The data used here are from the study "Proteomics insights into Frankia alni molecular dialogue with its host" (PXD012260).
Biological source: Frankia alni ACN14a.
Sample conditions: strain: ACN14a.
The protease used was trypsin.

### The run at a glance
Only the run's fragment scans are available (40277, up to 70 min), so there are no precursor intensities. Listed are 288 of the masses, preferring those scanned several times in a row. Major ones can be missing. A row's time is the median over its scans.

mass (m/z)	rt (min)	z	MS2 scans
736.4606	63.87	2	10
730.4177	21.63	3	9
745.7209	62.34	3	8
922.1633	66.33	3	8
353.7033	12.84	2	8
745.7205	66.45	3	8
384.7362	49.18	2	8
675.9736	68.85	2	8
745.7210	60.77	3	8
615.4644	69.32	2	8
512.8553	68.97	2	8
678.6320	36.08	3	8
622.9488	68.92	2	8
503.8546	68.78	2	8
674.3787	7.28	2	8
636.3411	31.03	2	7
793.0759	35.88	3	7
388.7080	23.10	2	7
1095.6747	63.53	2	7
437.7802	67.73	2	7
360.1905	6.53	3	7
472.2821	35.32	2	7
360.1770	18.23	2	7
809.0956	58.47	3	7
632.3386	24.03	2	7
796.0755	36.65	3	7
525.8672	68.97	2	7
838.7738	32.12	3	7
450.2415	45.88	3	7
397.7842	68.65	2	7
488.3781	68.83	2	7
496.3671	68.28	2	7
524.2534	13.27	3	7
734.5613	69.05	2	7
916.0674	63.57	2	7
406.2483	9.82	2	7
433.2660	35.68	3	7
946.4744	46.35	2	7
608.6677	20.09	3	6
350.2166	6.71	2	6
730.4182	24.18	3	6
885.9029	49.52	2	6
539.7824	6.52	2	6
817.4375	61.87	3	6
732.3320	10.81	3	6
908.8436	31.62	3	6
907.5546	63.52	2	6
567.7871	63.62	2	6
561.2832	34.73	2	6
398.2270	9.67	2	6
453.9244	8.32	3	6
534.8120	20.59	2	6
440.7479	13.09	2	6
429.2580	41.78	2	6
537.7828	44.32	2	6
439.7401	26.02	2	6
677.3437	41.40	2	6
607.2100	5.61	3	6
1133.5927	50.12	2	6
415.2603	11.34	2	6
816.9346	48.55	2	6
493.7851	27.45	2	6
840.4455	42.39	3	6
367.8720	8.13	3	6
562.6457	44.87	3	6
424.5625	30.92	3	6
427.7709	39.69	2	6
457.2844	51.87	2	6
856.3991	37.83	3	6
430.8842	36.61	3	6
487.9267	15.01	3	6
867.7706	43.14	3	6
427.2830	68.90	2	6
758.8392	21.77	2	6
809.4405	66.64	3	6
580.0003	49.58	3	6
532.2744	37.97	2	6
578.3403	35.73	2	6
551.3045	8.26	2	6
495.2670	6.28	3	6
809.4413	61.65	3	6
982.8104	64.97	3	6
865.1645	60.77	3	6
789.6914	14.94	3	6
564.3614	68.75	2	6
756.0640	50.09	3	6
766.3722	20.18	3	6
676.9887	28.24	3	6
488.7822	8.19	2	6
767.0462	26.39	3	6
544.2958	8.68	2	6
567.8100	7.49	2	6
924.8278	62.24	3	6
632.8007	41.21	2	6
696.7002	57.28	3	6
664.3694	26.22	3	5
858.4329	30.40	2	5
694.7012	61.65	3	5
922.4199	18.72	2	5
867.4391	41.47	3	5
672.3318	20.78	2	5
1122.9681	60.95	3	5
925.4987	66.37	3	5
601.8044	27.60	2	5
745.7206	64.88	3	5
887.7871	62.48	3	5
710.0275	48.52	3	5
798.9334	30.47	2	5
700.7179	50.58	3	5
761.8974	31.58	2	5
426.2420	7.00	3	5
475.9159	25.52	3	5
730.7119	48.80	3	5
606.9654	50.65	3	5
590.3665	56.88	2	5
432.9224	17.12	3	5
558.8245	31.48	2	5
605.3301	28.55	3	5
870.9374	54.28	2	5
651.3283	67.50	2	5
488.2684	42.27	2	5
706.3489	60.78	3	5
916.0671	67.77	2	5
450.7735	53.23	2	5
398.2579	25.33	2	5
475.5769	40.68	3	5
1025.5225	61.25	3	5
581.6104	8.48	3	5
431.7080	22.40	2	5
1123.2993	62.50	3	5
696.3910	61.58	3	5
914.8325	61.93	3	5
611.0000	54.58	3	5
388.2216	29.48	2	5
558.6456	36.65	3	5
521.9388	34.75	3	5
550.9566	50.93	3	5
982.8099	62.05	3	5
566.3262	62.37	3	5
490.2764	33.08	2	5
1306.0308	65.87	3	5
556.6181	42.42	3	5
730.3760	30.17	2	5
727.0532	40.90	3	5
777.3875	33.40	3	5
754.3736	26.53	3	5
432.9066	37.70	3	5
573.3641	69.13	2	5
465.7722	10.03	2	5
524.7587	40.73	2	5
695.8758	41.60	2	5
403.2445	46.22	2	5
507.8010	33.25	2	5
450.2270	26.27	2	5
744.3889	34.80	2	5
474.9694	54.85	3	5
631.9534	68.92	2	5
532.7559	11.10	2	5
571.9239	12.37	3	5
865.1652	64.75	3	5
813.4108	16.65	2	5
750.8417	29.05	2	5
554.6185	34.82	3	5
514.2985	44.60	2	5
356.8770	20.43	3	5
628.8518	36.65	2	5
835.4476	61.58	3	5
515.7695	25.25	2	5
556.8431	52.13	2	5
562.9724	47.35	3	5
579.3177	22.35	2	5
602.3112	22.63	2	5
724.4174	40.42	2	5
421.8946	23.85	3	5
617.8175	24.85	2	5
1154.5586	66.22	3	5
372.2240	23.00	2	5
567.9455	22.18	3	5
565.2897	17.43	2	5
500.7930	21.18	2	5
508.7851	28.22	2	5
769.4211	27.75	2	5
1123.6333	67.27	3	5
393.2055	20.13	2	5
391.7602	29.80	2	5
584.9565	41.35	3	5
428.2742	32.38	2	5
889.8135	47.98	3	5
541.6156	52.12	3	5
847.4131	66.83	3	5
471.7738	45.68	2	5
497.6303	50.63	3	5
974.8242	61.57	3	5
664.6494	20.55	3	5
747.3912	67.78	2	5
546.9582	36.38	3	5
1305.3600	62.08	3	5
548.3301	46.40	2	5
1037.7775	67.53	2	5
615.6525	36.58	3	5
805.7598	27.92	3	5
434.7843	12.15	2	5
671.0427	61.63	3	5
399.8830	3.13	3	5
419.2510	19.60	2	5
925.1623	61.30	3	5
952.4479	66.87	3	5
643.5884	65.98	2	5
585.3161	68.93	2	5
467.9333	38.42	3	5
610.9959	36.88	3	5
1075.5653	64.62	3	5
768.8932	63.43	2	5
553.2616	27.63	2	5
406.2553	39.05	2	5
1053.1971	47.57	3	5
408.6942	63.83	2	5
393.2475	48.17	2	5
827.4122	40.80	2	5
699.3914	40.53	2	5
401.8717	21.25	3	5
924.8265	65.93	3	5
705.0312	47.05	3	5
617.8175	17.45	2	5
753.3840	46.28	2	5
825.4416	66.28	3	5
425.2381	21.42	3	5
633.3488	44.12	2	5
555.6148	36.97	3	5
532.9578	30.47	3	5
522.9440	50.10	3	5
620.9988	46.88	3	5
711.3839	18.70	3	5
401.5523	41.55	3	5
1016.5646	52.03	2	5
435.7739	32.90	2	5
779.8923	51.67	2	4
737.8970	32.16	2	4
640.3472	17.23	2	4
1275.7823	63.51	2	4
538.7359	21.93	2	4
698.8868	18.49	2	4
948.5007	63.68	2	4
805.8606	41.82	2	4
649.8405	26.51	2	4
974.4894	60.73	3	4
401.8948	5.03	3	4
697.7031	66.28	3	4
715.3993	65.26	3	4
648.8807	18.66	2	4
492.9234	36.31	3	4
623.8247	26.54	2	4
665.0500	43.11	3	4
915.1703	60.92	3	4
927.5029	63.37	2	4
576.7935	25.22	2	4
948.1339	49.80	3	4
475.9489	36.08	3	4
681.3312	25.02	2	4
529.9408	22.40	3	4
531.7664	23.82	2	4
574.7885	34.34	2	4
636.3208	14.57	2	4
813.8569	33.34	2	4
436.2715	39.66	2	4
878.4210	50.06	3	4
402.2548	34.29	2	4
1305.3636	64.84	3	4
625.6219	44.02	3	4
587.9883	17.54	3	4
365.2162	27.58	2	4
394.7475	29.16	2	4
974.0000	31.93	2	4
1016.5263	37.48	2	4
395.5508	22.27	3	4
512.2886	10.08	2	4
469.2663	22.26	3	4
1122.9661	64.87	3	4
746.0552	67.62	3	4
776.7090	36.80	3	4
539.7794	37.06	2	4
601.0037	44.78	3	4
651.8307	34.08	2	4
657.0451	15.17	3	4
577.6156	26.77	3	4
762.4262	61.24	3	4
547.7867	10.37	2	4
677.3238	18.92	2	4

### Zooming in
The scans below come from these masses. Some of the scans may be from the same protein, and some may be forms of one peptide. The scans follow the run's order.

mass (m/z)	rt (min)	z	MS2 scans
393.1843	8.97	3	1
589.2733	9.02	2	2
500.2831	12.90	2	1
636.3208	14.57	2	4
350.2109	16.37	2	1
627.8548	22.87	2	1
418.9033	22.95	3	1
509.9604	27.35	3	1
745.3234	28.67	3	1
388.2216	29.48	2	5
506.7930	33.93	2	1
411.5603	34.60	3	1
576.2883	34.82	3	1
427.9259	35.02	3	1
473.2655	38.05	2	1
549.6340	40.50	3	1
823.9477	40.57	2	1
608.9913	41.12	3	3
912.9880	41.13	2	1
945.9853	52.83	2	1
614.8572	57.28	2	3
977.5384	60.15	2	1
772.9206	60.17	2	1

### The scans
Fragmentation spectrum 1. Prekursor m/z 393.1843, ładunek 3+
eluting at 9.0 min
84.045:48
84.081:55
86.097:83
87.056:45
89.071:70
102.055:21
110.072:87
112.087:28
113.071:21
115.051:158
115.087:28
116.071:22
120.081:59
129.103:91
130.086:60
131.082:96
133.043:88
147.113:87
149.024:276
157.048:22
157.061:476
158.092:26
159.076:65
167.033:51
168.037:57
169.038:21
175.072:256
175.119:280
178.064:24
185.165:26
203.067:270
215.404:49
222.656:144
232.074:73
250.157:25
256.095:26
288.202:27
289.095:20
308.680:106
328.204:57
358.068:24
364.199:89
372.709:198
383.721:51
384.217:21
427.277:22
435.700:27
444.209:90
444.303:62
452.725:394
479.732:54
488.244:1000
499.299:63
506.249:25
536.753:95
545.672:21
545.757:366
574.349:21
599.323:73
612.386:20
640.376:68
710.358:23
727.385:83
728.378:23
Best hit: SDAC(+57.02)QGDRIR (confidence 0.99)
Ions assigned: 84.045 [imm Q-NH3] | 86.097 [imm L/I] | 112.087 [imm R-NH3] | 133.043 [imm C(cam)] | 158.092 [y1-NH3] | 175.072 [a2] | 175.119 [y1] | 203.067 [b2] | 222.656 [y3^2] | 232.074 [int AC(+57.02)] | 256.095 [b3-H2O] | 288.202 [y2] | 289.095 [int C(+57.02)Q] | 308.680 [y5^2] | 364.199 [y6-NH3^2] | 372.709 [y6^2] | 427.277 [y3-NH3] | 444.209 [y7-NH3^2] | 444.303 [y3] | 452.725 [y7^2] | 479.732 [y8-NH3^2] | 488.244 [y8^2] | 536.753 [y9-H2O^2] | 545.757 [y9^2] | 599.323 [y5-NH3] | 727.385 [y6-NH3]

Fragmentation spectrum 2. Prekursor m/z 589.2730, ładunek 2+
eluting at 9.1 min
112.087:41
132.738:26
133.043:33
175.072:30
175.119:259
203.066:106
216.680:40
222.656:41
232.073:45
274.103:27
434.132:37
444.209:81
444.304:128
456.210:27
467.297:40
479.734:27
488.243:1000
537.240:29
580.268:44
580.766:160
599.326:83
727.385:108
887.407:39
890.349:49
The same neutral mass as scan 1, at another charge and at about the same time. The peaks in common include scan 1's b2, y1, y3 and y8^2.
Best hit: SDAC(+57.02)QGDRIR (confidence 0.99)
Ions assigned: 112.087 [imm R-NH3] | 133.043 [imm C(cam)] | 175.072 [a2] | 175.119 [y1] | 203.066 [b2] | 232.073 [int AC(+57.02)] | 274.103 [b3] | 434.132 [b4] | 444.209 [y7-NH3^2] | 444.304 [y3] | 479.734 [y8-NH3^2] | 488.243 [y8^2] | 537.240 [y9-NH3^2] | 580.268 [parent-H2O^2] | 599.326 [y5-NH3] | 727.385 [y6-NH3] | 887.407 [y7-NH3] | 890.349 [b8]

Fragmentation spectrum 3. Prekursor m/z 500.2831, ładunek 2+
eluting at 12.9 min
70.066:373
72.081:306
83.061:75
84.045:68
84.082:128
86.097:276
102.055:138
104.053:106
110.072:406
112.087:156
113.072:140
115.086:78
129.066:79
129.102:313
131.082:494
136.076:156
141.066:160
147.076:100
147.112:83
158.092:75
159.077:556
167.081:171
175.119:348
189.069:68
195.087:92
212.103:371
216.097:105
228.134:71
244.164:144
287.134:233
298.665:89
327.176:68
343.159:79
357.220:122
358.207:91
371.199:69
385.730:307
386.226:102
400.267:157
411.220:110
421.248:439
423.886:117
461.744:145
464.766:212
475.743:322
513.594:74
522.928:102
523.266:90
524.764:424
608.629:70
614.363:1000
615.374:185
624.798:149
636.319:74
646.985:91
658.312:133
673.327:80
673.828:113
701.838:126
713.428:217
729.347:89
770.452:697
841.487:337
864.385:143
Best hit: ASAGVDVRPK (confidence 0.99)
Ions assigned: 70.066 [imm P] | 72.081 [imm V] | 84.082 [imm K-NH3] | 112.087 [imm R-NH3] | 129.066 [int AG] | 129.102 [y1-H2O] | 131.082 [a2] | 141.066 [b2-H2O] | 147.112 [y1] | 159.077 [b2] | 212.103 [b3-H2O] | 216.097 [int SAG] | 228.134 [int AGV] | 244.164 [y2] | 287.134 [b4] | 343.159 [int AGVD] | 357.220 [y6^2] | 385.730 [y7^2] | 400.267 [y3] | 421.248 [y8^2] | 464.766 [y9^2] | 614.363 [y5] | 713.428 [y6] | 770.452 [y7] | 841.487 [y8]

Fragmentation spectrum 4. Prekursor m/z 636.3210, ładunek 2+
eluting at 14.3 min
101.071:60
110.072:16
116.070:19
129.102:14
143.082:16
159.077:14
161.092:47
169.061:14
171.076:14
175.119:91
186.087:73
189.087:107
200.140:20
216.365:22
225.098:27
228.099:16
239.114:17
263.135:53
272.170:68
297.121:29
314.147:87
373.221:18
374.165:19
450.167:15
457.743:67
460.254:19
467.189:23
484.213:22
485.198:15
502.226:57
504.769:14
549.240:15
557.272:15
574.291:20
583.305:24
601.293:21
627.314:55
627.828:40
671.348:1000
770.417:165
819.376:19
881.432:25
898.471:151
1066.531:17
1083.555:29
Best hit: STGQQVPNSTPR (confidence 0.99)
Ions assigned: 101.071 [imm Q] | 159.077 [int TG] | 161.092 [a2] | 171.076 [b2-H2O] | 175.119 [y1] | 186.087 [int GQ] | 189.087 [b2] | 228.099 [b3-H2O] | 272.170 [y2] | 314.147 [int GQQ] | 373.221 [y3] | 374.165 [b4] | 460.254 [y4] | 484.213 [b5-H2O] | 485.198 [b5-NH3] | 502.226 [b5] | 504.769 [y9-H2O^2] | 557.272 [y5-NH3] | 574.291 [y5] | 601.293 [b6] | 627.314 [parent-H2O^2] | 671.348 [y6] | 770.417 [y7] | 881.432 [y8-NH3] | 898.471 [y8] | 1066.531 [y10-NH3] | 1083.555 [y10]

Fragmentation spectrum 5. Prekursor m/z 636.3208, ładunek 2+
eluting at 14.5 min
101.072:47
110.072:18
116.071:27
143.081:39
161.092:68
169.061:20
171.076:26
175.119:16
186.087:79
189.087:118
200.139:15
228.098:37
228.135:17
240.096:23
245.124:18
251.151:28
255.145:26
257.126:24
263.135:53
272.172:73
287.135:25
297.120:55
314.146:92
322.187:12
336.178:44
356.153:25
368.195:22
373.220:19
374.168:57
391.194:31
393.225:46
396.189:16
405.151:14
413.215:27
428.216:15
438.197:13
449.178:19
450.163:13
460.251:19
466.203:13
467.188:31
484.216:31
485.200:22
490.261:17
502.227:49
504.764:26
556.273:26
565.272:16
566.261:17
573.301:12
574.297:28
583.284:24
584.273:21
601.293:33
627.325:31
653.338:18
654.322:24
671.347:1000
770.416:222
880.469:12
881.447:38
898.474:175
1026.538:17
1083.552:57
Same precursor as scan 4 and at about the same time. Shared peaks include scan 4's y2, y3, y4, y5, y6, y7, y8 and y10.
Best hit: STGQQVPNSTPR (confidence 0.99)
Ions assigned: 101.072 [imm Q] | 161.092 [a2] | 171.076 [b2-H2O] | 175.119 [y1] | 186.087 [int GQ] | 189.087 [b2] | 200.139 [int QV-CO] | 228.098 [b3-H2O] | 228.135 [int QV] | 255.145 [y2-NH3] | 257.126 [int QQ] | 272.172 [y2] | 287.135 [int TGQ] | 314.146 [int GQQ] | 336.178 [y6^2] | 356.153 [b4-H2O] | 373.220 [y3] | 374.168 [b4] | 413.215 [int GQQV] | 460.251 [y4] | 484.216 [b5-H2O] | 485.200 [b5-NH3] | 502.227 [b5] | 504.764 [y9-H2O^2] | 573.301 [a6] | 574.297 [y5] | 583.284 [b6-H2O] | 584.273 [b6-NH3] | 601.293 [b6] | 653.338 [y6-H2O] | 654.322 [y6-NH3] | 671.347 [y6] | 770.416 [y7] | 880.469 [y8-H2O] | 881.447 [y8-NH3] | 898.474 [y8] | 1026.538 [y9] | 1083.552 [y10]

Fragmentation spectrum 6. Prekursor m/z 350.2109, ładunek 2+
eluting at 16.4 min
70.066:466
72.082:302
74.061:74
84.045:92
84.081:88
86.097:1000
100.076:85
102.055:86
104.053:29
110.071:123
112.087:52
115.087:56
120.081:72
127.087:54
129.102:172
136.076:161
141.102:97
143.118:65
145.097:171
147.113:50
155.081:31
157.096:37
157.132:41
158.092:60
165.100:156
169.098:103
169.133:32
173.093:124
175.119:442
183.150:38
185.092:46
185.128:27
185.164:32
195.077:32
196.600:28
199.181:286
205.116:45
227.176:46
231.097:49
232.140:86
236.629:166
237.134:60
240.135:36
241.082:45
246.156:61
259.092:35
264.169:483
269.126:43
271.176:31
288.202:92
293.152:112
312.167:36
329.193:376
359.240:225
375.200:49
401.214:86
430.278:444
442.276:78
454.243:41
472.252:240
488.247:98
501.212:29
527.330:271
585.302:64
Best hit: ATPALAR (confidence 0.95)
Ions assigned: 70.066 [imm P] | 74.061 [imm T] | 86.097 [imm L/I] | 112.087 [imm R-NH3] | 141.102 [int PA-CO] | 145.097 [a2] | 155.081 [b2-H2O] | 157.132 [int AL-CO] | 158.092 [y1-NH3] | 169.098 [int PA] | 173.093 [b2] | 175.119 [y1] | 185.128 [int AL] | 246.156 [y2] | 264.169 [y5^2] | 359.240 [y3] | 430.278 [y4] | 527.330 [y5]

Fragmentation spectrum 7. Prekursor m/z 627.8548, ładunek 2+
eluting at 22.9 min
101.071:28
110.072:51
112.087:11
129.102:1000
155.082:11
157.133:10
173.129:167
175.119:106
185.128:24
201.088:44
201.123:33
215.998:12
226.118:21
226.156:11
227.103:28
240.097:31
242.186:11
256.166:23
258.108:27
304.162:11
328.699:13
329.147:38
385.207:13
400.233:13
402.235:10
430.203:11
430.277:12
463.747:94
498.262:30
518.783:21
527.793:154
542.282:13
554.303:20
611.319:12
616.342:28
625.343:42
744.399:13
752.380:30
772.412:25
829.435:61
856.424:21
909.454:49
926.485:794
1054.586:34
Best hit: SIKPGFALHER (confidence 0.90)
Ions assigned: 110.072 [imm H] | 112.087 [imm R-NH3] | 155.082 [int PG] | 157.133 [int AL-CO] | 173.129 [a2] | 175.119 [y1] | 185.128 [int AL] | 201.123 [b2] | 226.156 [int KP] | 242.186 [int IK] | 304.162 [y2] | 463.747 [y8^2] | 518.783 [y9-H2O^2] | 527.793 [y9^2] | 554.303 [y4] | 625.343 [y5] | 772.412 [y6] | 829.435 [y7] | 909.454 [y8-NH3] | 926.485 [y8] | 1054.586 [y9]

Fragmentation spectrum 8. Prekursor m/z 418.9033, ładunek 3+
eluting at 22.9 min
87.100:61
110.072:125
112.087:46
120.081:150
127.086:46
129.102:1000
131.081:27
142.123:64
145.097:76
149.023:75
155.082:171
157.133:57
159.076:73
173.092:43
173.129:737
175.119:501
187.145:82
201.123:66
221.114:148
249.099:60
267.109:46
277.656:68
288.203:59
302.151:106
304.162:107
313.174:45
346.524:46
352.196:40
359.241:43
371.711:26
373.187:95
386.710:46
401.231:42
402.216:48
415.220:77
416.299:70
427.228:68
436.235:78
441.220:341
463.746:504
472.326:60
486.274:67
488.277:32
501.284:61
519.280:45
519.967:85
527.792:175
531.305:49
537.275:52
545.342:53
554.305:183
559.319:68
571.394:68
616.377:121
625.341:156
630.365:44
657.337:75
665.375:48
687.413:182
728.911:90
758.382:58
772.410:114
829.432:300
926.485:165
Same neutral mass as scan 7, at another charge and at about the same time. Shared peaks include scan 7's y2, y4, y5, y6, y7, y8, y8^2 and y9^2.
Best hit: SIKPGFALHER (confidence 0.99)
Ions assigned: 110.072 [imm H] | 112.087 [imm R-NH3] | 120.081 [imm F] | 127.086 [int PG-CO] | 155.082 [int PG] | 173.129 [a2] | 175.119 [y1] | 201.123 [b2] | 221.114 [y3^2] | 249.099 [int HE-H2O] | 267.109 [int HE] | 277.656 [y4^2] | 302.151 [int PGF] | 304.162 [y2] | 313.174 [y5^2] | 352.196 [y9^3] | 373.187 [int PGFA] | 386.710 [y6^2] | 415.220 [y7^2] | 441.220 [y3] | 463.746 [y8^2] | 486.274 [int PGFAL] | 519.280 [y9-NH3^2] | 527.792 [y9^2] | 537.275 [y4-NH3] | 554.305 [y4] | 625.341 [y5] | 630.365 [b6] | 772.410 [y6] | 829.432 [y7] | 926.485 [y8]

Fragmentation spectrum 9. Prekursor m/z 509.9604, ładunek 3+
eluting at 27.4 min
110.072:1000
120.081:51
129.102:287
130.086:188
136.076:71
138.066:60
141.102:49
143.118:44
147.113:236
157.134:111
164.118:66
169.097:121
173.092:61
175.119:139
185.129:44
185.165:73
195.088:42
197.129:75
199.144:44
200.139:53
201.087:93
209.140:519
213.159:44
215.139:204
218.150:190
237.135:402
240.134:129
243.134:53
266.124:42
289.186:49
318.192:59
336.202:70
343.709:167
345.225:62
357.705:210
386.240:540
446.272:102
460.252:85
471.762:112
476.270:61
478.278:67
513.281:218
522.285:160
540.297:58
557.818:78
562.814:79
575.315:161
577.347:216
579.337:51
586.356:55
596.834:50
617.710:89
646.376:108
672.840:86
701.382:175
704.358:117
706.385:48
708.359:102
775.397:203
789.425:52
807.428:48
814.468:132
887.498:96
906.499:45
Best hit: HVVLAGHLDTVPAAK (confidence 0.99)
Ions assigned: 110.072 [imm H] | 129.102 [y1-H2O] | 130.086 [y1-NH3] | 141.102 [int PA-CO] | 147.113 [y1] | 157.134 [int LA-CO] | 169.097 [int PA] | 185.129 [int LA] | 185.165 [int VL-CO] | 195.088 [int GH] | 197.129 [int VP] | 199.144 [int VV] | 200.139 [y2-H2O] | 209.140 [a2] | 213.159 [int VL] | 218.150 [y2] | 237.135 [b2] | 240.134 [int PAA] | 266.124 [int AGH] | 289.186 [y3] | 318.192 [b3-H2O] | 336.202 [b3] | 357.705 [b7^2] | 386.240 [y4] | 471.762 [b9^2] | 476.270 [y9^2] | 513.281 [b10-H2O^2] | 522.285 [b10^2] | 540.297 [y11^2] | 562.814 [b11-H2O^2] | 577.347 [b6] | 586.356 [y6] | 596.834 [y12^2] | 646.376 [y13^2] | 701.382 [y7] | 814.468 [y8]

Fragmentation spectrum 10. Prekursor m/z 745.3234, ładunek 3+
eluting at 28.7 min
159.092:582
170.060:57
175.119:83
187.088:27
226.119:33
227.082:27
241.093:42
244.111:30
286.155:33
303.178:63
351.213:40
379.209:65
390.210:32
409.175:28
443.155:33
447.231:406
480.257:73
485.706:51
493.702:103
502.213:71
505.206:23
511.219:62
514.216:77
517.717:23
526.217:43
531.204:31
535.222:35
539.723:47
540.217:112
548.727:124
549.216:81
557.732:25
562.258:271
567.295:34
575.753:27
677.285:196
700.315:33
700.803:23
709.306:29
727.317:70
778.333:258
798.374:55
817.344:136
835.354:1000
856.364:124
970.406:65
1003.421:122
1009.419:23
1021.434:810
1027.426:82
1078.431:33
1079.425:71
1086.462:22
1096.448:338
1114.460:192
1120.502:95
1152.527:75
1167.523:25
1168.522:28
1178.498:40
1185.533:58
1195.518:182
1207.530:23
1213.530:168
Best hit: AGLHTSC(+57.02)ENGSVWGTDDGSGAR (confidence 0.99)
Ions assigned: 159.092 [imm W] | 175.119 [y1] | 286.155 [y3-NH3] | 303.178 [y3] | 351.213 [a4] | 379.209 [b4] | 390.210 [y4] | 409.175 [y9-H2O^2] | 447.231 [y5] | 480.257 [b5] | 485.706 [b9^2] | 502.213 [y10-H2O^2] | 511.219 [y10^2] | 514.216 [b10^2] | 548.727 [b11-H2O^2] | 549.216 [b11-NH3^2] | 557.732 [b11^2] | 562.258 [y6] | 567.295 [b6] | 677.285 [y7] | 709.306 [b7-H2O] | 727.317 [b7] | 778.333 [y8] | 817.344 [y9-H2O] | 835.354 [y9] | 856.364 [b8] | 970.406 [b9] | 1003.421 [y10-H2O] | 1009.419 [b10-H2O] | 1021.434 [y10] | 1027.426 [b10] | 1086.462 [a11] | 1096.448 [b11-H2O] | 1114.460 [b11] | 1120.502 [y11] | 1185.533 [a12] | 1195.518 [b12-H2O] | 1207.530 [y12] | 1213.530 [b12]

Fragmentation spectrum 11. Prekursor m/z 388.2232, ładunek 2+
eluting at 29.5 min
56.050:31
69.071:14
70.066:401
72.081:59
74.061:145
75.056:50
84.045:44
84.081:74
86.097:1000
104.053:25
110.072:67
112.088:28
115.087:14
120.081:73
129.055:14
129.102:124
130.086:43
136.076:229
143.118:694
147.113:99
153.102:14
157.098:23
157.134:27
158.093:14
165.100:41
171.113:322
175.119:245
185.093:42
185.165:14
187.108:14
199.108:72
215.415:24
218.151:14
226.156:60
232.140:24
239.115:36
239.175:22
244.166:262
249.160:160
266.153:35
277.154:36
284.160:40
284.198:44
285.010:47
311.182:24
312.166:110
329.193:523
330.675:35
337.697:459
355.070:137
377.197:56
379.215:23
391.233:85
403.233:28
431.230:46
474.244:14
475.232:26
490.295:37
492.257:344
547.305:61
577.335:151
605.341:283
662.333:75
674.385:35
Best hit: TPSVFPK (confidence 0.90); GIIYPGR (confidence 0.05)
The evidence is split between these peptides.
Ions assigned (top candidate): 70.066 [imm P] | 72.081 [imm V] | 74.061 [a1] | 84.081 [imm K-NH3] | 120.081 [imm F] | 129.102 [y1-H2O] | 130.086 [y1-NH3] | 147.113 [y1] | 171.113 [a2] | 199.108 [b2] | 226.156 [y2-H2O] | 244.166 [y2] | 284.160 [int PSV] | 337.697 [y6^2] | 379.215 [parent-H2O^2] | 391.233 [y3] | 431.230 [int PSVF] | 577.335 [y5] | 674.385 [y6]

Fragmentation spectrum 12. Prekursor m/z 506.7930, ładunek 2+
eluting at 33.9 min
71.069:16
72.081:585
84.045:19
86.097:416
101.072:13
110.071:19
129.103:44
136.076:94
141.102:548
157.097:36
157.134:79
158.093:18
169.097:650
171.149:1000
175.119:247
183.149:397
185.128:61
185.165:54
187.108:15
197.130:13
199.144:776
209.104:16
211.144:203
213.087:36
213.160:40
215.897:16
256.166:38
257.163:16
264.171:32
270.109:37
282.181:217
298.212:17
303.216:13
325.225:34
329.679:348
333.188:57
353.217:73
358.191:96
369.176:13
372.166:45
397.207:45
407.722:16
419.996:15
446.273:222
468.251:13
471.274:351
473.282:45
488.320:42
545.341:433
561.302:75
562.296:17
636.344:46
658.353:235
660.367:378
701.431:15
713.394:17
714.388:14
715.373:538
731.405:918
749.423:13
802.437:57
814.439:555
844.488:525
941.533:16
Best hit: APLADGTLVR (confidence 0.99)
Ions assigned: 72.081 [imm V] | 86.097 [imm L/I] | 141.102 [a2] | 157.134 [int LA-CO] | 158.093 [y1-NH3] | 169.097 [b2] | 175.119 [y1] | 183.149 [int PL-CO] | 185.128 [int LA] | 185.165 [int LV-CO] | 211.144 [int PL] | 213.160 [int LV] | 257.163 [y2-NH3] | 264.171 [b3-H2O] | 282.181 [b3] | 325.225 [a4] | 353.217 [b4] | 397.207 [int PLAD] | 471.274 [y9^2] | 488.320 [y4] | 545.341 [y5] | 660.367 [y6] | 713.394 [y7-H2O] | 731.405 [y7] | 844.488 [y8] | 941.533 [y9]

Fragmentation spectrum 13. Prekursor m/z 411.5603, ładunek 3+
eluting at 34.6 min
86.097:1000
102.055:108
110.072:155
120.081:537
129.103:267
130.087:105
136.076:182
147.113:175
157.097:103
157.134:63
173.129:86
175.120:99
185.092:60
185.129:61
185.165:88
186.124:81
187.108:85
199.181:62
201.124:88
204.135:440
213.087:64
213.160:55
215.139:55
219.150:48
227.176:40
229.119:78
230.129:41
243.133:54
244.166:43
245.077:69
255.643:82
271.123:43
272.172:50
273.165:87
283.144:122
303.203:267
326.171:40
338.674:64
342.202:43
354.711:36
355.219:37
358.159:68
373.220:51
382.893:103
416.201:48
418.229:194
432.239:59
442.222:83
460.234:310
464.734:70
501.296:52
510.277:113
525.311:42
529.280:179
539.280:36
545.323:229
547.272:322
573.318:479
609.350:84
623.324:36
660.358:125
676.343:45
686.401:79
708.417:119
Best hit: MRATLLEDVGK (confidence 0.99)
Ions assigned: 86.097 [imm L/I] | 102.055 [imm E] | 129.103 [y1-H2O] | 130.087 [y1-NH3] | 147.113 [y1] | 157.097 [int VG] | 186.124 [y2-H2O] | 187.108 [y2-NH3] | 199.181 [int LL-CO] | 204.135 [y2] | 215.139 [int TL] | 227.176 [int LL] | 243.133 [int LE] | 245.077 [int ED] | 271.123 [b2-NH3] | 303.203 [y3] | 358.159 [int LED] | 418.229 [y4] | 432.239 [a4] | 442.222 [b4-H2O] | 460.234 [b4] | 545.323 [a5] | 547.272 [y5] | 573.318 [b5] | 660.358 [y6] | 686.401 [b6]
Further peaks fit a co-eluting peptide: SPDLIVVHTPR (3+, m/z 411.90): 175.120 [y1] | 185.092 [b2] | 272.172 [y2] | 373.220 [y3] | 510.277 [y4] | 609.350 [y5] | 708.417 [y6]

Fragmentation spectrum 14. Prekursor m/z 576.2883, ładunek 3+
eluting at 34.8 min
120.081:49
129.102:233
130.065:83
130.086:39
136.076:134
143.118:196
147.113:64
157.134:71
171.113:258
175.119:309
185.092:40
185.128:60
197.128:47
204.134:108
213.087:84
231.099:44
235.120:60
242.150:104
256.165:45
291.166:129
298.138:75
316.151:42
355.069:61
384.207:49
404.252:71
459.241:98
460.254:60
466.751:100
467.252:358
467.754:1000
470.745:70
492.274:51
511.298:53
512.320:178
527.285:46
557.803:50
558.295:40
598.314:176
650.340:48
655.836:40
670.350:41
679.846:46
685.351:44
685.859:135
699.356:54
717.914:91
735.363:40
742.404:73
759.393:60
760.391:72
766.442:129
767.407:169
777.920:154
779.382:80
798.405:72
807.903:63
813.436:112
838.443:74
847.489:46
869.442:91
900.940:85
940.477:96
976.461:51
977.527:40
Best hit: ETVSGAELAAC(+57.02)HAALAR (confidence 0.90)
Ions assigned: 175.119 [y1] | 213.087 [b2-H2O] | 231.099 [b2] | 470.745 [y9^2] | 527.285 [y10^2] | 655.836 [y13^2] | 699.356 [y14^2] | 798.405 [y7] | 869.442 [y8] | 940.477 [y9]

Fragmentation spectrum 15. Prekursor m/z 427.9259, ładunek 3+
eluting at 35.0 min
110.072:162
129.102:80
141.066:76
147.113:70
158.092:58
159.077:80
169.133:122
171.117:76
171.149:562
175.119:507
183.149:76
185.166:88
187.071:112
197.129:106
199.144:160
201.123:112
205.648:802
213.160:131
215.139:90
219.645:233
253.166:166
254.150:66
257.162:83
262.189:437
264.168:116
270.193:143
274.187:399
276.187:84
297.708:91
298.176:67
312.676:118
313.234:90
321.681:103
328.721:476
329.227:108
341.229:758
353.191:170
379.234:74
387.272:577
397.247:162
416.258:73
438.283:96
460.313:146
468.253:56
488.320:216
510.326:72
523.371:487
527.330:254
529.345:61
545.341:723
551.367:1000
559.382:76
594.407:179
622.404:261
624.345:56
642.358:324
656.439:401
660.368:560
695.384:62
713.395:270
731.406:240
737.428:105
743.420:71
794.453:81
Relative to scan 12, the neutral mass is about 269.18 Da heavier. Recurring here: that scan's y1, y4, y5, y6 and y7. Moved by the same mass: scan 12's b2 to 438.283 (b4 here), b3 to 551.367 (b5 here), b4 to 622.404 (b6 here).
Best hit: IRAPLADGTLVR (confidence 0.99)
Ions assigned: 141.066 [int GT-H2O] | 158.092 [y1-NH3] | 159.077 [int GT] | 171.117 [b3^2] | 175.119 [y1] | 185.166 [int LV-CO] | 187.071 [int AD] | 197.129 [int TL-H2O] | 213.160 [int LV] | 215.139 [int TL] | 219.645 [b4^2] | 253.166 [b2-NH3] | 257.162 [y2-NH3] | 264.168 [y5-H2O^2] | 270.193 [b2] | 274.187 [y2] | 276.187 [b5^2] | 313.234 [a3] | 321.681 [y6-H2O^2] | 341.229 [b3] | 387.272 [y3] | 438.283 [b4] | 488.320 [y4] | 523.371 [a5] | 527.330 [y5-H2O] | 545.341 [y5] | 551.367 [b5] | 594.407 [a6] | 622.404 [b6] | 642.358 [y6-H2O] | 660.368 [y6] | 713.395 [y7-H2O] | 731.406 [y7] | 737.428 [b7] | 794.453 [b8]

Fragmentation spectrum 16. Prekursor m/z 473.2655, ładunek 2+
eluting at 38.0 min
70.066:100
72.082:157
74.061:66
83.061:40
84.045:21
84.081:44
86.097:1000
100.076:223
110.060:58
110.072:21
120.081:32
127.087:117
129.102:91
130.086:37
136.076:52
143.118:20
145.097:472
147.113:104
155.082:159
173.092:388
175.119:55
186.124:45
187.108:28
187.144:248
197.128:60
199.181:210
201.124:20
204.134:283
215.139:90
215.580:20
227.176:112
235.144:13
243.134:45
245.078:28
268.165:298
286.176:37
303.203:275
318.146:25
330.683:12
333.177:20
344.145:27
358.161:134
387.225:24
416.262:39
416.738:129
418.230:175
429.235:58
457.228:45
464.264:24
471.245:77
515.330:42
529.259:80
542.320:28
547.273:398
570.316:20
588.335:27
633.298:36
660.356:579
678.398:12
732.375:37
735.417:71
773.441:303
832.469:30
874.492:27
Against scan 13, the neutral mass is about 287.14 Da lighter. The peaks in common include that scan's y1, y2, y3, y4, y5 and y6. Shifted by that mass: scan 13's b4 to 173.092 (b2 here), b5 to 286.176 (b3 here).
Best hit: ATLLEDVGK (confidence 0.99)
Ions assigned: 72.082 [imm V] | 74.061 [imm T] | 84.045 [imm E-H2O] | 84.081 [imm K-NH3] | 86.097 [imm L/I] | 129.102 [y1-H2O] | 130.086 [y1-NH3] | 145.097 [a2] | 147.113 [y1] | 155.082 [b2-H2O] | 173.092 [b2] | 186.124 [y2-H2O] | 187.108 [y2-NH3] | 187.144 [int TL-CO] | 197.128 [int TL-H2O] | 199.181 [int LL-CO] | 204.134 [y2] | 215.139 [int TL] | 227.176 [int LL] | 243.134 [int LE] | 245.078 [int ED] | 268.165 [b3-H2O] | 286.176 [b3] | 303.203 [y3] | 330.683 [y6^2] | 344.145 [int EDV] | 358.161 [int LED] | 387.225 [y7^2] | 418.230 [y4] | 429.235 [y8-NH3^2] | 457.228 [int LEDV] | 464.264 [parent-H2O^2] | 471.245 [int LLED] | 529.259 [y5-H2O] | 547.273 [y5] | 660.356 [y6] | 773.441 [y7] | 874.492 [y8]

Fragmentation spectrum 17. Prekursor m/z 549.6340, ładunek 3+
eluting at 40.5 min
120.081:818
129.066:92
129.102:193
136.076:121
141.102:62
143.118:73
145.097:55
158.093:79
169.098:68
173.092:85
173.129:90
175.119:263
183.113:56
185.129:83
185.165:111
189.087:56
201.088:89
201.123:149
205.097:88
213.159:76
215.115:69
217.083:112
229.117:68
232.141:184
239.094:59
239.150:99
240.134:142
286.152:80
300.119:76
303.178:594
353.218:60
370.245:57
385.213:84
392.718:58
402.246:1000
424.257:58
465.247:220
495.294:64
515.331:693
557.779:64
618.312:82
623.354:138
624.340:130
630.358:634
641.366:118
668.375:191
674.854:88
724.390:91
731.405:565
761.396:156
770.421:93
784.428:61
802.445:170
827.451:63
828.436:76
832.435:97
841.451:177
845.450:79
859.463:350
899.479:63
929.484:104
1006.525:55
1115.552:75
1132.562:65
Best hit: QKLAAEFGATDIVAGR (confidence 0.99)
Ions assigned: 120.081 [b2-H2O^2] | 129.066 [int GA] | 145.097 [int AT-CO] | 158.093 [y1-NH3] | 173.092 [int AT] | 175.119 [y1] | 185.129 [int LA] | 185.165 [int IV-CO] | 189.087 [int TD-CO] | 201.088 [int AE] | 201.123 [int DI-CO] | 205.097 [int FG] | 213.159 [int IV] | 215.115 [y2-NH3] | 217.083 [int TD] | 229.117 [int DI] | 232.141 [y2] | 239.150 [b2-H2O] | 240.134 [b2-NH3] | 286.152 [y3-NH3] | 303.178 [y3] | 353.218 [b3-NH3] | 370.245 [b3] | 392.718 [y8-H2O^2] | 402.246 [y4] | 424.257 [b4-NH3] | 495.294 [b5-NH3] | 515.331 [y5] | 557.779 [b11-H2O^2] | 623.354 [b6-H2O] | 624.340 [b6-NH3] | 630.358 [y6] | 641.366 [b6] | 731.405 [y7] | 770.421 [b7-H2O] | 784.428 [y8-H2O] | 802.445 [y8] | 841.451 [y9-H2O] | 845.450 [b8] | 859.463 [y9] | 1006.525 [y10] | 1132.562 [b11]

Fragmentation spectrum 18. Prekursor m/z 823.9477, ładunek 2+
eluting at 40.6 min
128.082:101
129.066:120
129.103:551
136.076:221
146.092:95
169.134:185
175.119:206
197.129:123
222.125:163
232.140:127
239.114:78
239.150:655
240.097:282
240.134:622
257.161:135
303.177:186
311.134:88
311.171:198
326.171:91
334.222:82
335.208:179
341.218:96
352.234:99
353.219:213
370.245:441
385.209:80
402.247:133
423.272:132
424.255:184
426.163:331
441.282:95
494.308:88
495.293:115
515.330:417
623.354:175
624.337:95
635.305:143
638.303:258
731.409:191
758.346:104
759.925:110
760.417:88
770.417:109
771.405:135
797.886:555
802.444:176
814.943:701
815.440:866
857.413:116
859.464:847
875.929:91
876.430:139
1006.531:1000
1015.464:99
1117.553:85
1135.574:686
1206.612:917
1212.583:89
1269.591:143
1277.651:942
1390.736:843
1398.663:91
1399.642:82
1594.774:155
Same neutral mass as scan 17, at another charge and at about the same time. The peaks in common include scan 17's y2, y3, y4, y5, y7, y8, y9 and y10.
Best hit: QKLAAEFGATDIVAGR (confidence 0.99)
Ions assigned: 129.066 [int GA] | 175.119 [y1] | 232.140 [y2] | 239.150 [b2-H2O] | 240.134 [b2-NH3] | 257.161 [b2] | 303.177 [y3] | 341.218 [int IVAG] | 352.234 [b3-H2O] | 353.219 [b3-NH3] | 370.245 [b3] | 385.209 [int LAAE] | 402.247 [y4] | 423.272 [b4-H2O] | 424.255 [b4-NH3] | 441.282 [b4] | 494.308 [b5-H2O] | 495.293 [b5-NH3] | 515.330 [y5] | 623.354 [b6-H2O] | 624.337 [b6-NH3] | 731.409 [y7] | 759.925 [y15^2] | 770.417 [b7-H2O] | 771.405 [b7-NH3] | 802.444 [y8] | 814.943 [parent-H2O^2] | 815.440 [parent-NH3^2] | 859.464 [y9] | 1006.531 [y10] | 1135.574 [y11] | 1206.612 [y12] | 1277.651 [y13] | 1390.736 [y14]

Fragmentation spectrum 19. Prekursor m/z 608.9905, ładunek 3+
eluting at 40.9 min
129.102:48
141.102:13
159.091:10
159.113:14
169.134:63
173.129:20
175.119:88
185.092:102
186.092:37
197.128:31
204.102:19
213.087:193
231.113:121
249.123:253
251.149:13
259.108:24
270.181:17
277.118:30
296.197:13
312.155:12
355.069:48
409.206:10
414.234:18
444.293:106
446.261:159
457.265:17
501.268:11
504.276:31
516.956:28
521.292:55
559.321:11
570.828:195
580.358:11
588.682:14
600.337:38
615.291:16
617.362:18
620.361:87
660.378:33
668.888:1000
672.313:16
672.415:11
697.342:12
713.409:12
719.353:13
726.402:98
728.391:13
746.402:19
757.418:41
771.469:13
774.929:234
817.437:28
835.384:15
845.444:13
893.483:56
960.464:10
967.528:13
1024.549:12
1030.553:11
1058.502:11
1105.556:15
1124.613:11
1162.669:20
Best hit: EFPDPVVQRPTDAVVR (confidence 0.99)
Ions assigned: 169.134 [int PV-CO] | 175.119 [y1] | 185.092 [int PD-CO] | 197.128 [int PV] | 213.087 [int PD] | 249.123 [a2] | 259.108 [b2-H2O] | 270.181 [int AVV] | 277.118 [b2] | 296.197 [int PVV] | 312.155 [int DPV] | 409.206 [int PDPV] | 444.293 [y4] | 457.265 [y8^2] | 516.956 [y14^3] | 521.292 [y9^2] | 559.321 [y5] | 570.828 [y10^2] | 580.358 [int PVVQR] | 620.361 [y11^2] | 668.888 [y12^2] | 726.402 [y13^2] | 757.418 [y7] | 774.929 [y14^2] | 1024.549 [y9-NH3]

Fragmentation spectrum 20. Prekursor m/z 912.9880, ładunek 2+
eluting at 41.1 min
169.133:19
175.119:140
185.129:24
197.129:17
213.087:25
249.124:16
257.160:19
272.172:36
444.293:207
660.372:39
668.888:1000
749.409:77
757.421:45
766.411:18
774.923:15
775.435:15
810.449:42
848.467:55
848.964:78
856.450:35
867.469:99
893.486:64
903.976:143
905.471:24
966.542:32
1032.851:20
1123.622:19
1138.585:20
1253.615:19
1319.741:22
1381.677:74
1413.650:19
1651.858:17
The same neutral mass as scan 19, at another charge and at about the same time. Shared peaks include scan 19's y1, y4, y7, y12^2 and y14^2.
Best hit: EFPDPVVQRPTDAVVR (confidence 0.90)
Ions assigned: 169.133 [int PV-CO] | 175.119 [y1] | 197.129 [int PV] | 213.087 [int PD] | 249.124 [a2] | 257.160 [y2-NH3] | 444.293 [y4] | 660.372 [y6] | 668.888 [y12^2] | 757.421 [y7] | 766.411 [y14-NH3^2] | 774.923 [y14^2] | 848.467 [y15^2] | 848.964 [y15^2+i] | 903.976 [parent-H2O^2] | 1123.622 [y10-NH3] | 1319.741 [y12-NH3] | 1381.677 [b12]
Further peaks fit a co-eluting peptide: LAVEC(+57.02)DGDVGPGPAEIAR (2+, m/z 913.44): 185.129 [b2] | 810.449 [y8] | 867.469 [y9] | 966.542 [y10] | 1138.585 [y12] | 1253.615 [y13] | 1413.650 [y14]

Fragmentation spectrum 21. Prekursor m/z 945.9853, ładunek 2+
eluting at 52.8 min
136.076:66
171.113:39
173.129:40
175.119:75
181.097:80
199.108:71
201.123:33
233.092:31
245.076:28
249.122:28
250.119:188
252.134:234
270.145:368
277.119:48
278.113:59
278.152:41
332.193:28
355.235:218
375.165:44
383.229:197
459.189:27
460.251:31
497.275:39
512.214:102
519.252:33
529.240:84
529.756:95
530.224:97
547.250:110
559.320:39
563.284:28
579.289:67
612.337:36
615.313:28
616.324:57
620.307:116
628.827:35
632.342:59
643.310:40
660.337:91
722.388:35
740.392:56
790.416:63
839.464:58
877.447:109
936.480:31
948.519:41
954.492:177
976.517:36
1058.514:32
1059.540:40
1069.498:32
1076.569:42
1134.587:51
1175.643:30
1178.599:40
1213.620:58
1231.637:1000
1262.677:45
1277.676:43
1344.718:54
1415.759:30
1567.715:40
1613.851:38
Best hit: NYPTAIPGTVSGLGAVDMK (confidence 0.99)
Ions assigned: 136.076 [imm Y] | 171.113 [int GL] | 173.129 [int TV-CO] | 181.097 [int PT-H2O] | 199.108 [int PT] | 201.123 [int TV] | 250.119 [a2] | 252.134 [int PTA-H2O] | 270.145 [int PTA] | 278.113 [b2] | 278.152 [y2] | 375.165 [b3] | 383.229 [int PTAI] | 459.189 [b4-NH3] | 529.240 [b5-H2O] | 530.224 [b5-NH3] | 547.250 [b5] | 563.284 [y5] | 616.324 [y13^2] | 620.307 [y6] | 632.342 [a6] | 643.310 [b6-NH3] | 660.337 [b6] | 790.416 [y8] | 877.447 [y9] | 976.517 [y10] | 1059.540 [y11-H2O] | 1134.587 [y12] | 1213.620 [y13-H2O] | 1231.637 [y13] | 1344.718 [y14] | 1415.759 [y15] | 1613.851 [y17]

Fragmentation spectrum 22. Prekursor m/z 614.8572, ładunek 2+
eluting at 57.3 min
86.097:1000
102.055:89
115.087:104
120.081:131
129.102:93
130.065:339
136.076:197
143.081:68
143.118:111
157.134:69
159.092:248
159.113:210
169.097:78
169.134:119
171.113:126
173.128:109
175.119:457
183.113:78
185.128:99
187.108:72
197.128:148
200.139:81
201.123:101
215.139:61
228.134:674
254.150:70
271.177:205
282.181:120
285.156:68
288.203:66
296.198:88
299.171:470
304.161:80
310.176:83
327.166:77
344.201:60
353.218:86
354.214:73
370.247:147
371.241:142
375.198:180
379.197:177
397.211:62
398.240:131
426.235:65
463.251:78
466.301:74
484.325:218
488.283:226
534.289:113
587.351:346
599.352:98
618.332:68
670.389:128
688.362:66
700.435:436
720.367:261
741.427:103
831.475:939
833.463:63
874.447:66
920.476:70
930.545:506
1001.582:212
Best hit: GGLAVMLVLAER (confidence 0.99)
Ions assigned: 86.097 [imm L/I] | 102.055 [imm E] | 143.118 [int GL-CO] | 157.134 [int LA-CO] | 171.113 [int GL] | 175.119 [y1] | 185.128 [int LA] | 200.139 [a3] | 228.134 [b3] | 271.177 [a4] | 299.171 [b4] | 304.161 [y2] | 344.201 [int VML] | 370.247 [a5] | 375.198 [y3] | 398.240 [b5] | 488.283 [y4] | 587.351 [y5] | 700.435 [y6] | 741.427 [b8] | 831.475 [y7] | 930.545 [y8] | 1001.582 [y9]
Further peaks fit a co-eluting peptide: SGVTVLEDDWAADLPVR (3+, m/z 614.98): 371.241 [y3] | 484.325 [y4] | 599.352 [y5] | 670.389 [y6]

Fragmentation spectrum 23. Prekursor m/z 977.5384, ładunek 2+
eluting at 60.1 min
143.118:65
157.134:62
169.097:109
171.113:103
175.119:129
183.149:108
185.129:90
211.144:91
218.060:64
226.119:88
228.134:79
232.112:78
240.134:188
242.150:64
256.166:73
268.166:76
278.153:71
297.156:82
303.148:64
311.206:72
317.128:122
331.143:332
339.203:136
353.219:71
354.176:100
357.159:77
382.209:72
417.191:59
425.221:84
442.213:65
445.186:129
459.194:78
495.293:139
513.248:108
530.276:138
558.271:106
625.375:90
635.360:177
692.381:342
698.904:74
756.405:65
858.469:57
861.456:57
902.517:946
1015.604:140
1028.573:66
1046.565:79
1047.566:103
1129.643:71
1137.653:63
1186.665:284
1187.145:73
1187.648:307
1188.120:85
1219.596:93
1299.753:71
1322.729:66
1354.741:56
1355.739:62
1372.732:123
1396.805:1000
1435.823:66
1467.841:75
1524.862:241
Best hit: LGC(+57.02)VGAPLGNLPLGPLFMK (confidence 0.99)
Ions assigned: 143.118 [a2] | 169.097 [int AP] | 171.113 [b2] | 183.149 [int PL-CO] | 211.144 [int PL] | 218.060 [int GC(+57.02)] | 226.119 [int GAP] | 228.134 [int NL] | 268.166 [int PLG] | 278.153 [y2] | 303.148 [a3] | 317.128 [int GC(+57.02)V] | 331.143 [b3] | 339.203 [int GAPL] | 382.209 [int PLGN] | 425.221 [y3] | 495.293 [int PLGNL] | 530.276 [a6] | 558.271 [b6] | 625.375 [int PLGPLF] | 635.360 [y5] | 692.381 [y6] | 698.904 [y13^2] | 902.517 [y8] | 1015.604 [y9] | 1129.643 [y10] | 1186.665 [y11] | 1299.753 [y12] | 1396.805 [y13] | 1467.841 [y14] | 1524.862 [y15]

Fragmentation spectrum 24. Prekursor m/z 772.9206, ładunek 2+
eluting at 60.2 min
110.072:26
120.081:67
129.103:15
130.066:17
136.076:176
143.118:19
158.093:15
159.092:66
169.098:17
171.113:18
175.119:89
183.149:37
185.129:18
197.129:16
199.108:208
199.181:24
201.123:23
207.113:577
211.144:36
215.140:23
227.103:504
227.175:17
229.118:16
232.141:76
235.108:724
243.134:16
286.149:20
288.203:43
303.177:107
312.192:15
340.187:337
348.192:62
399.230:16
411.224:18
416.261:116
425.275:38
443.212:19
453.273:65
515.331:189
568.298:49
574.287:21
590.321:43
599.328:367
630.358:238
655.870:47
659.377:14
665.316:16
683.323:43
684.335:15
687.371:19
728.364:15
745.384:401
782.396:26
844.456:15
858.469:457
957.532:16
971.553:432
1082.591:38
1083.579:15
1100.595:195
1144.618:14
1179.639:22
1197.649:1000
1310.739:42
Best hit: AYLPELLDDVLAGR (confidence 0.99)
Ions assigned: 136.076 [imm Y] | 158.093 [y1-NH3] | 175.119 [y1] | 183.149 [int LP-CO] | 185.129 [int LA] | 199.108 [int PE-CO] | 199.181 [int LL-CO] | 201.123 [int LD-CO] | 207.113 [a2] | 211.144 [int LP] | 215.140 [int EL-CO] | 227.103 [int PE] | 227.175 [int LL] | 229.118 [int LD] | 232.141 [y2] | 235.108 [b2] | 243.134 [int EL] | 286.149 [y3-NH3] | 303.177 [y3] | 340.187 [int LPE] | 348.192 [b3] | 416.261 [y4] | 443.212 [int LDDV] | 453.273 [int LPEL] | 515.331 [y5] | 568.298 [int PELLD] | 574.287 [b5] | 590.321 [y11-H2O^2] | 599.328 [y11^2] | 630.358 [y6] | 655.870 [y12^2] | 659.377 [a6] | 683.323 [int PELLDD] | 687.371 [b6] | 728.364 [y7-NH3] | 745.384 [y7] | 858.469 [y8] | 971.553 [y9] | 1082.591 [y10-H2O] | 1083.579 [y10-NH3] | 1100.595 [y10] | 1179.639 [y11-H2O] | 1197.649 [y11] | 1310.739 [y12]

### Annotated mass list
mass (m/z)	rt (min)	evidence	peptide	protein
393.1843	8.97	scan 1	SDAC(+57.02)QGDRIR	Zn-containing alcohol dehydrogenase (Q0RGB8)
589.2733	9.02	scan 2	SDAC(+57.02)QGDRIR	Zn-containing alcohol dehydrogenase (Q0RGB8)
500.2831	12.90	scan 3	ASAGVDVRPK	dapE-like
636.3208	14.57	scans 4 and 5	STGQQVPNSTPR	Xylanase putative signal peptide (Q0RM00)
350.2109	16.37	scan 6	ATPALAR	dapE-like
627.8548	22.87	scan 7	SIKPGFALHER	Xylanase putative signal peptide (Q0RM00)
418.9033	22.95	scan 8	SIKPGFALHER	Xylanase putative signal peptide (Q0RM00)
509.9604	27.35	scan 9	HVVLAGHLDTVPAAK	dapE-like
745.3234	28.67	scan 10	AGLHTSC(+57.02)ENGSVWGTDDGSGAR	Zn-containing alcohol dehydrogenase (Q0RGB8)
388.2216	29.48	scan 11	TPSVFPK	Zn-containing alcohol dehydrogenase (Q0RGB8)
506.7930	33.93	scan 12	APLADGTLVR	Zn-containing alcohol dehydrogenase (Q0RGB8)
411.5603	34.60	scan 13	MRATLLEDVGK	Zn-containing alcohol dehydrogenase (Q0RGB8)
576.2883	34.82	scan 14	ETVSGAELAAC(+57.02)HAALAR	dapE-like
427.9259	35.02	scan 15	IRAPLADGTLVR	Zn-containing alcohol dehydrogenase (Q0RGB8)
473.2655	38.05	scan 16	ATLLEDVGK	Zn-containing alcohol dehydrogenase (Q0RGB8)
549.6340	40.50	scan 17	QKLAAEFGATDIVAGR	Zn-containing alcohol dehydrogenase (Q0RGB8)
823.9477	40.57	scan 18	QKLAAEFGATDIVAGR	Zn-containing alcohol dehydrogenase (Q0RGB8)
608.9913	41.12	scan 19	EFPDPVVQRPTDAVVR	Zn-containing alcohol dehydrogenase (Q0RGB8)
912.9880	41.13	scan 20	EFPDPVVQRPTDAVVR	Zn-containing alcohol dehydrogenase (Q0RGB8)
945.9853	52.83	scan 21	NYPTAIPGTVSGLGAVDMK	dapE-like
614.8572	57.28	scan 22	GGLAVMLVLAER	dapE-like
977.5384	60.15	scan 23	LGC(+57.02)VGAPLGNLPLGPLFMK	Zn-containing alcohol dehydrogenase (Q0RGB8)
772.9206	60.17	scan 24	AYLPELLDDVLAGR	Zn-containing alcohol dehydrogenase (Q0RGB8)

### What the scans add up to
- Scans 1, 2, 10, 11, 12, 13, 15, 16, 17, 18, 19, 20, 23 and 24: 11 peptides of Zn-containing alcohol dehydrogenase (FRAAL4829, Q0RGB8). These scans cover residues 1-11, 16-31, 49-55, 97-138, 210-225, 267-285 and 298-311 of its 346 residues.
- Scans 3, 6, 9, 14, 21 and 22: 6 peptides of Succinyl-diaminopimelate desuccinylase (dapE-like, Q0RGT7). These scans cover residues 82-127, 212-218, 310-319 and 351-367 of its 394 residues.
- Scans 4, 5, 7 and 8: 2 peptides of Xylanase putative signal peptide (FRAAL2809, Q0RM00). These scans cover residues 120-130 and 156-167 of its 193 residues.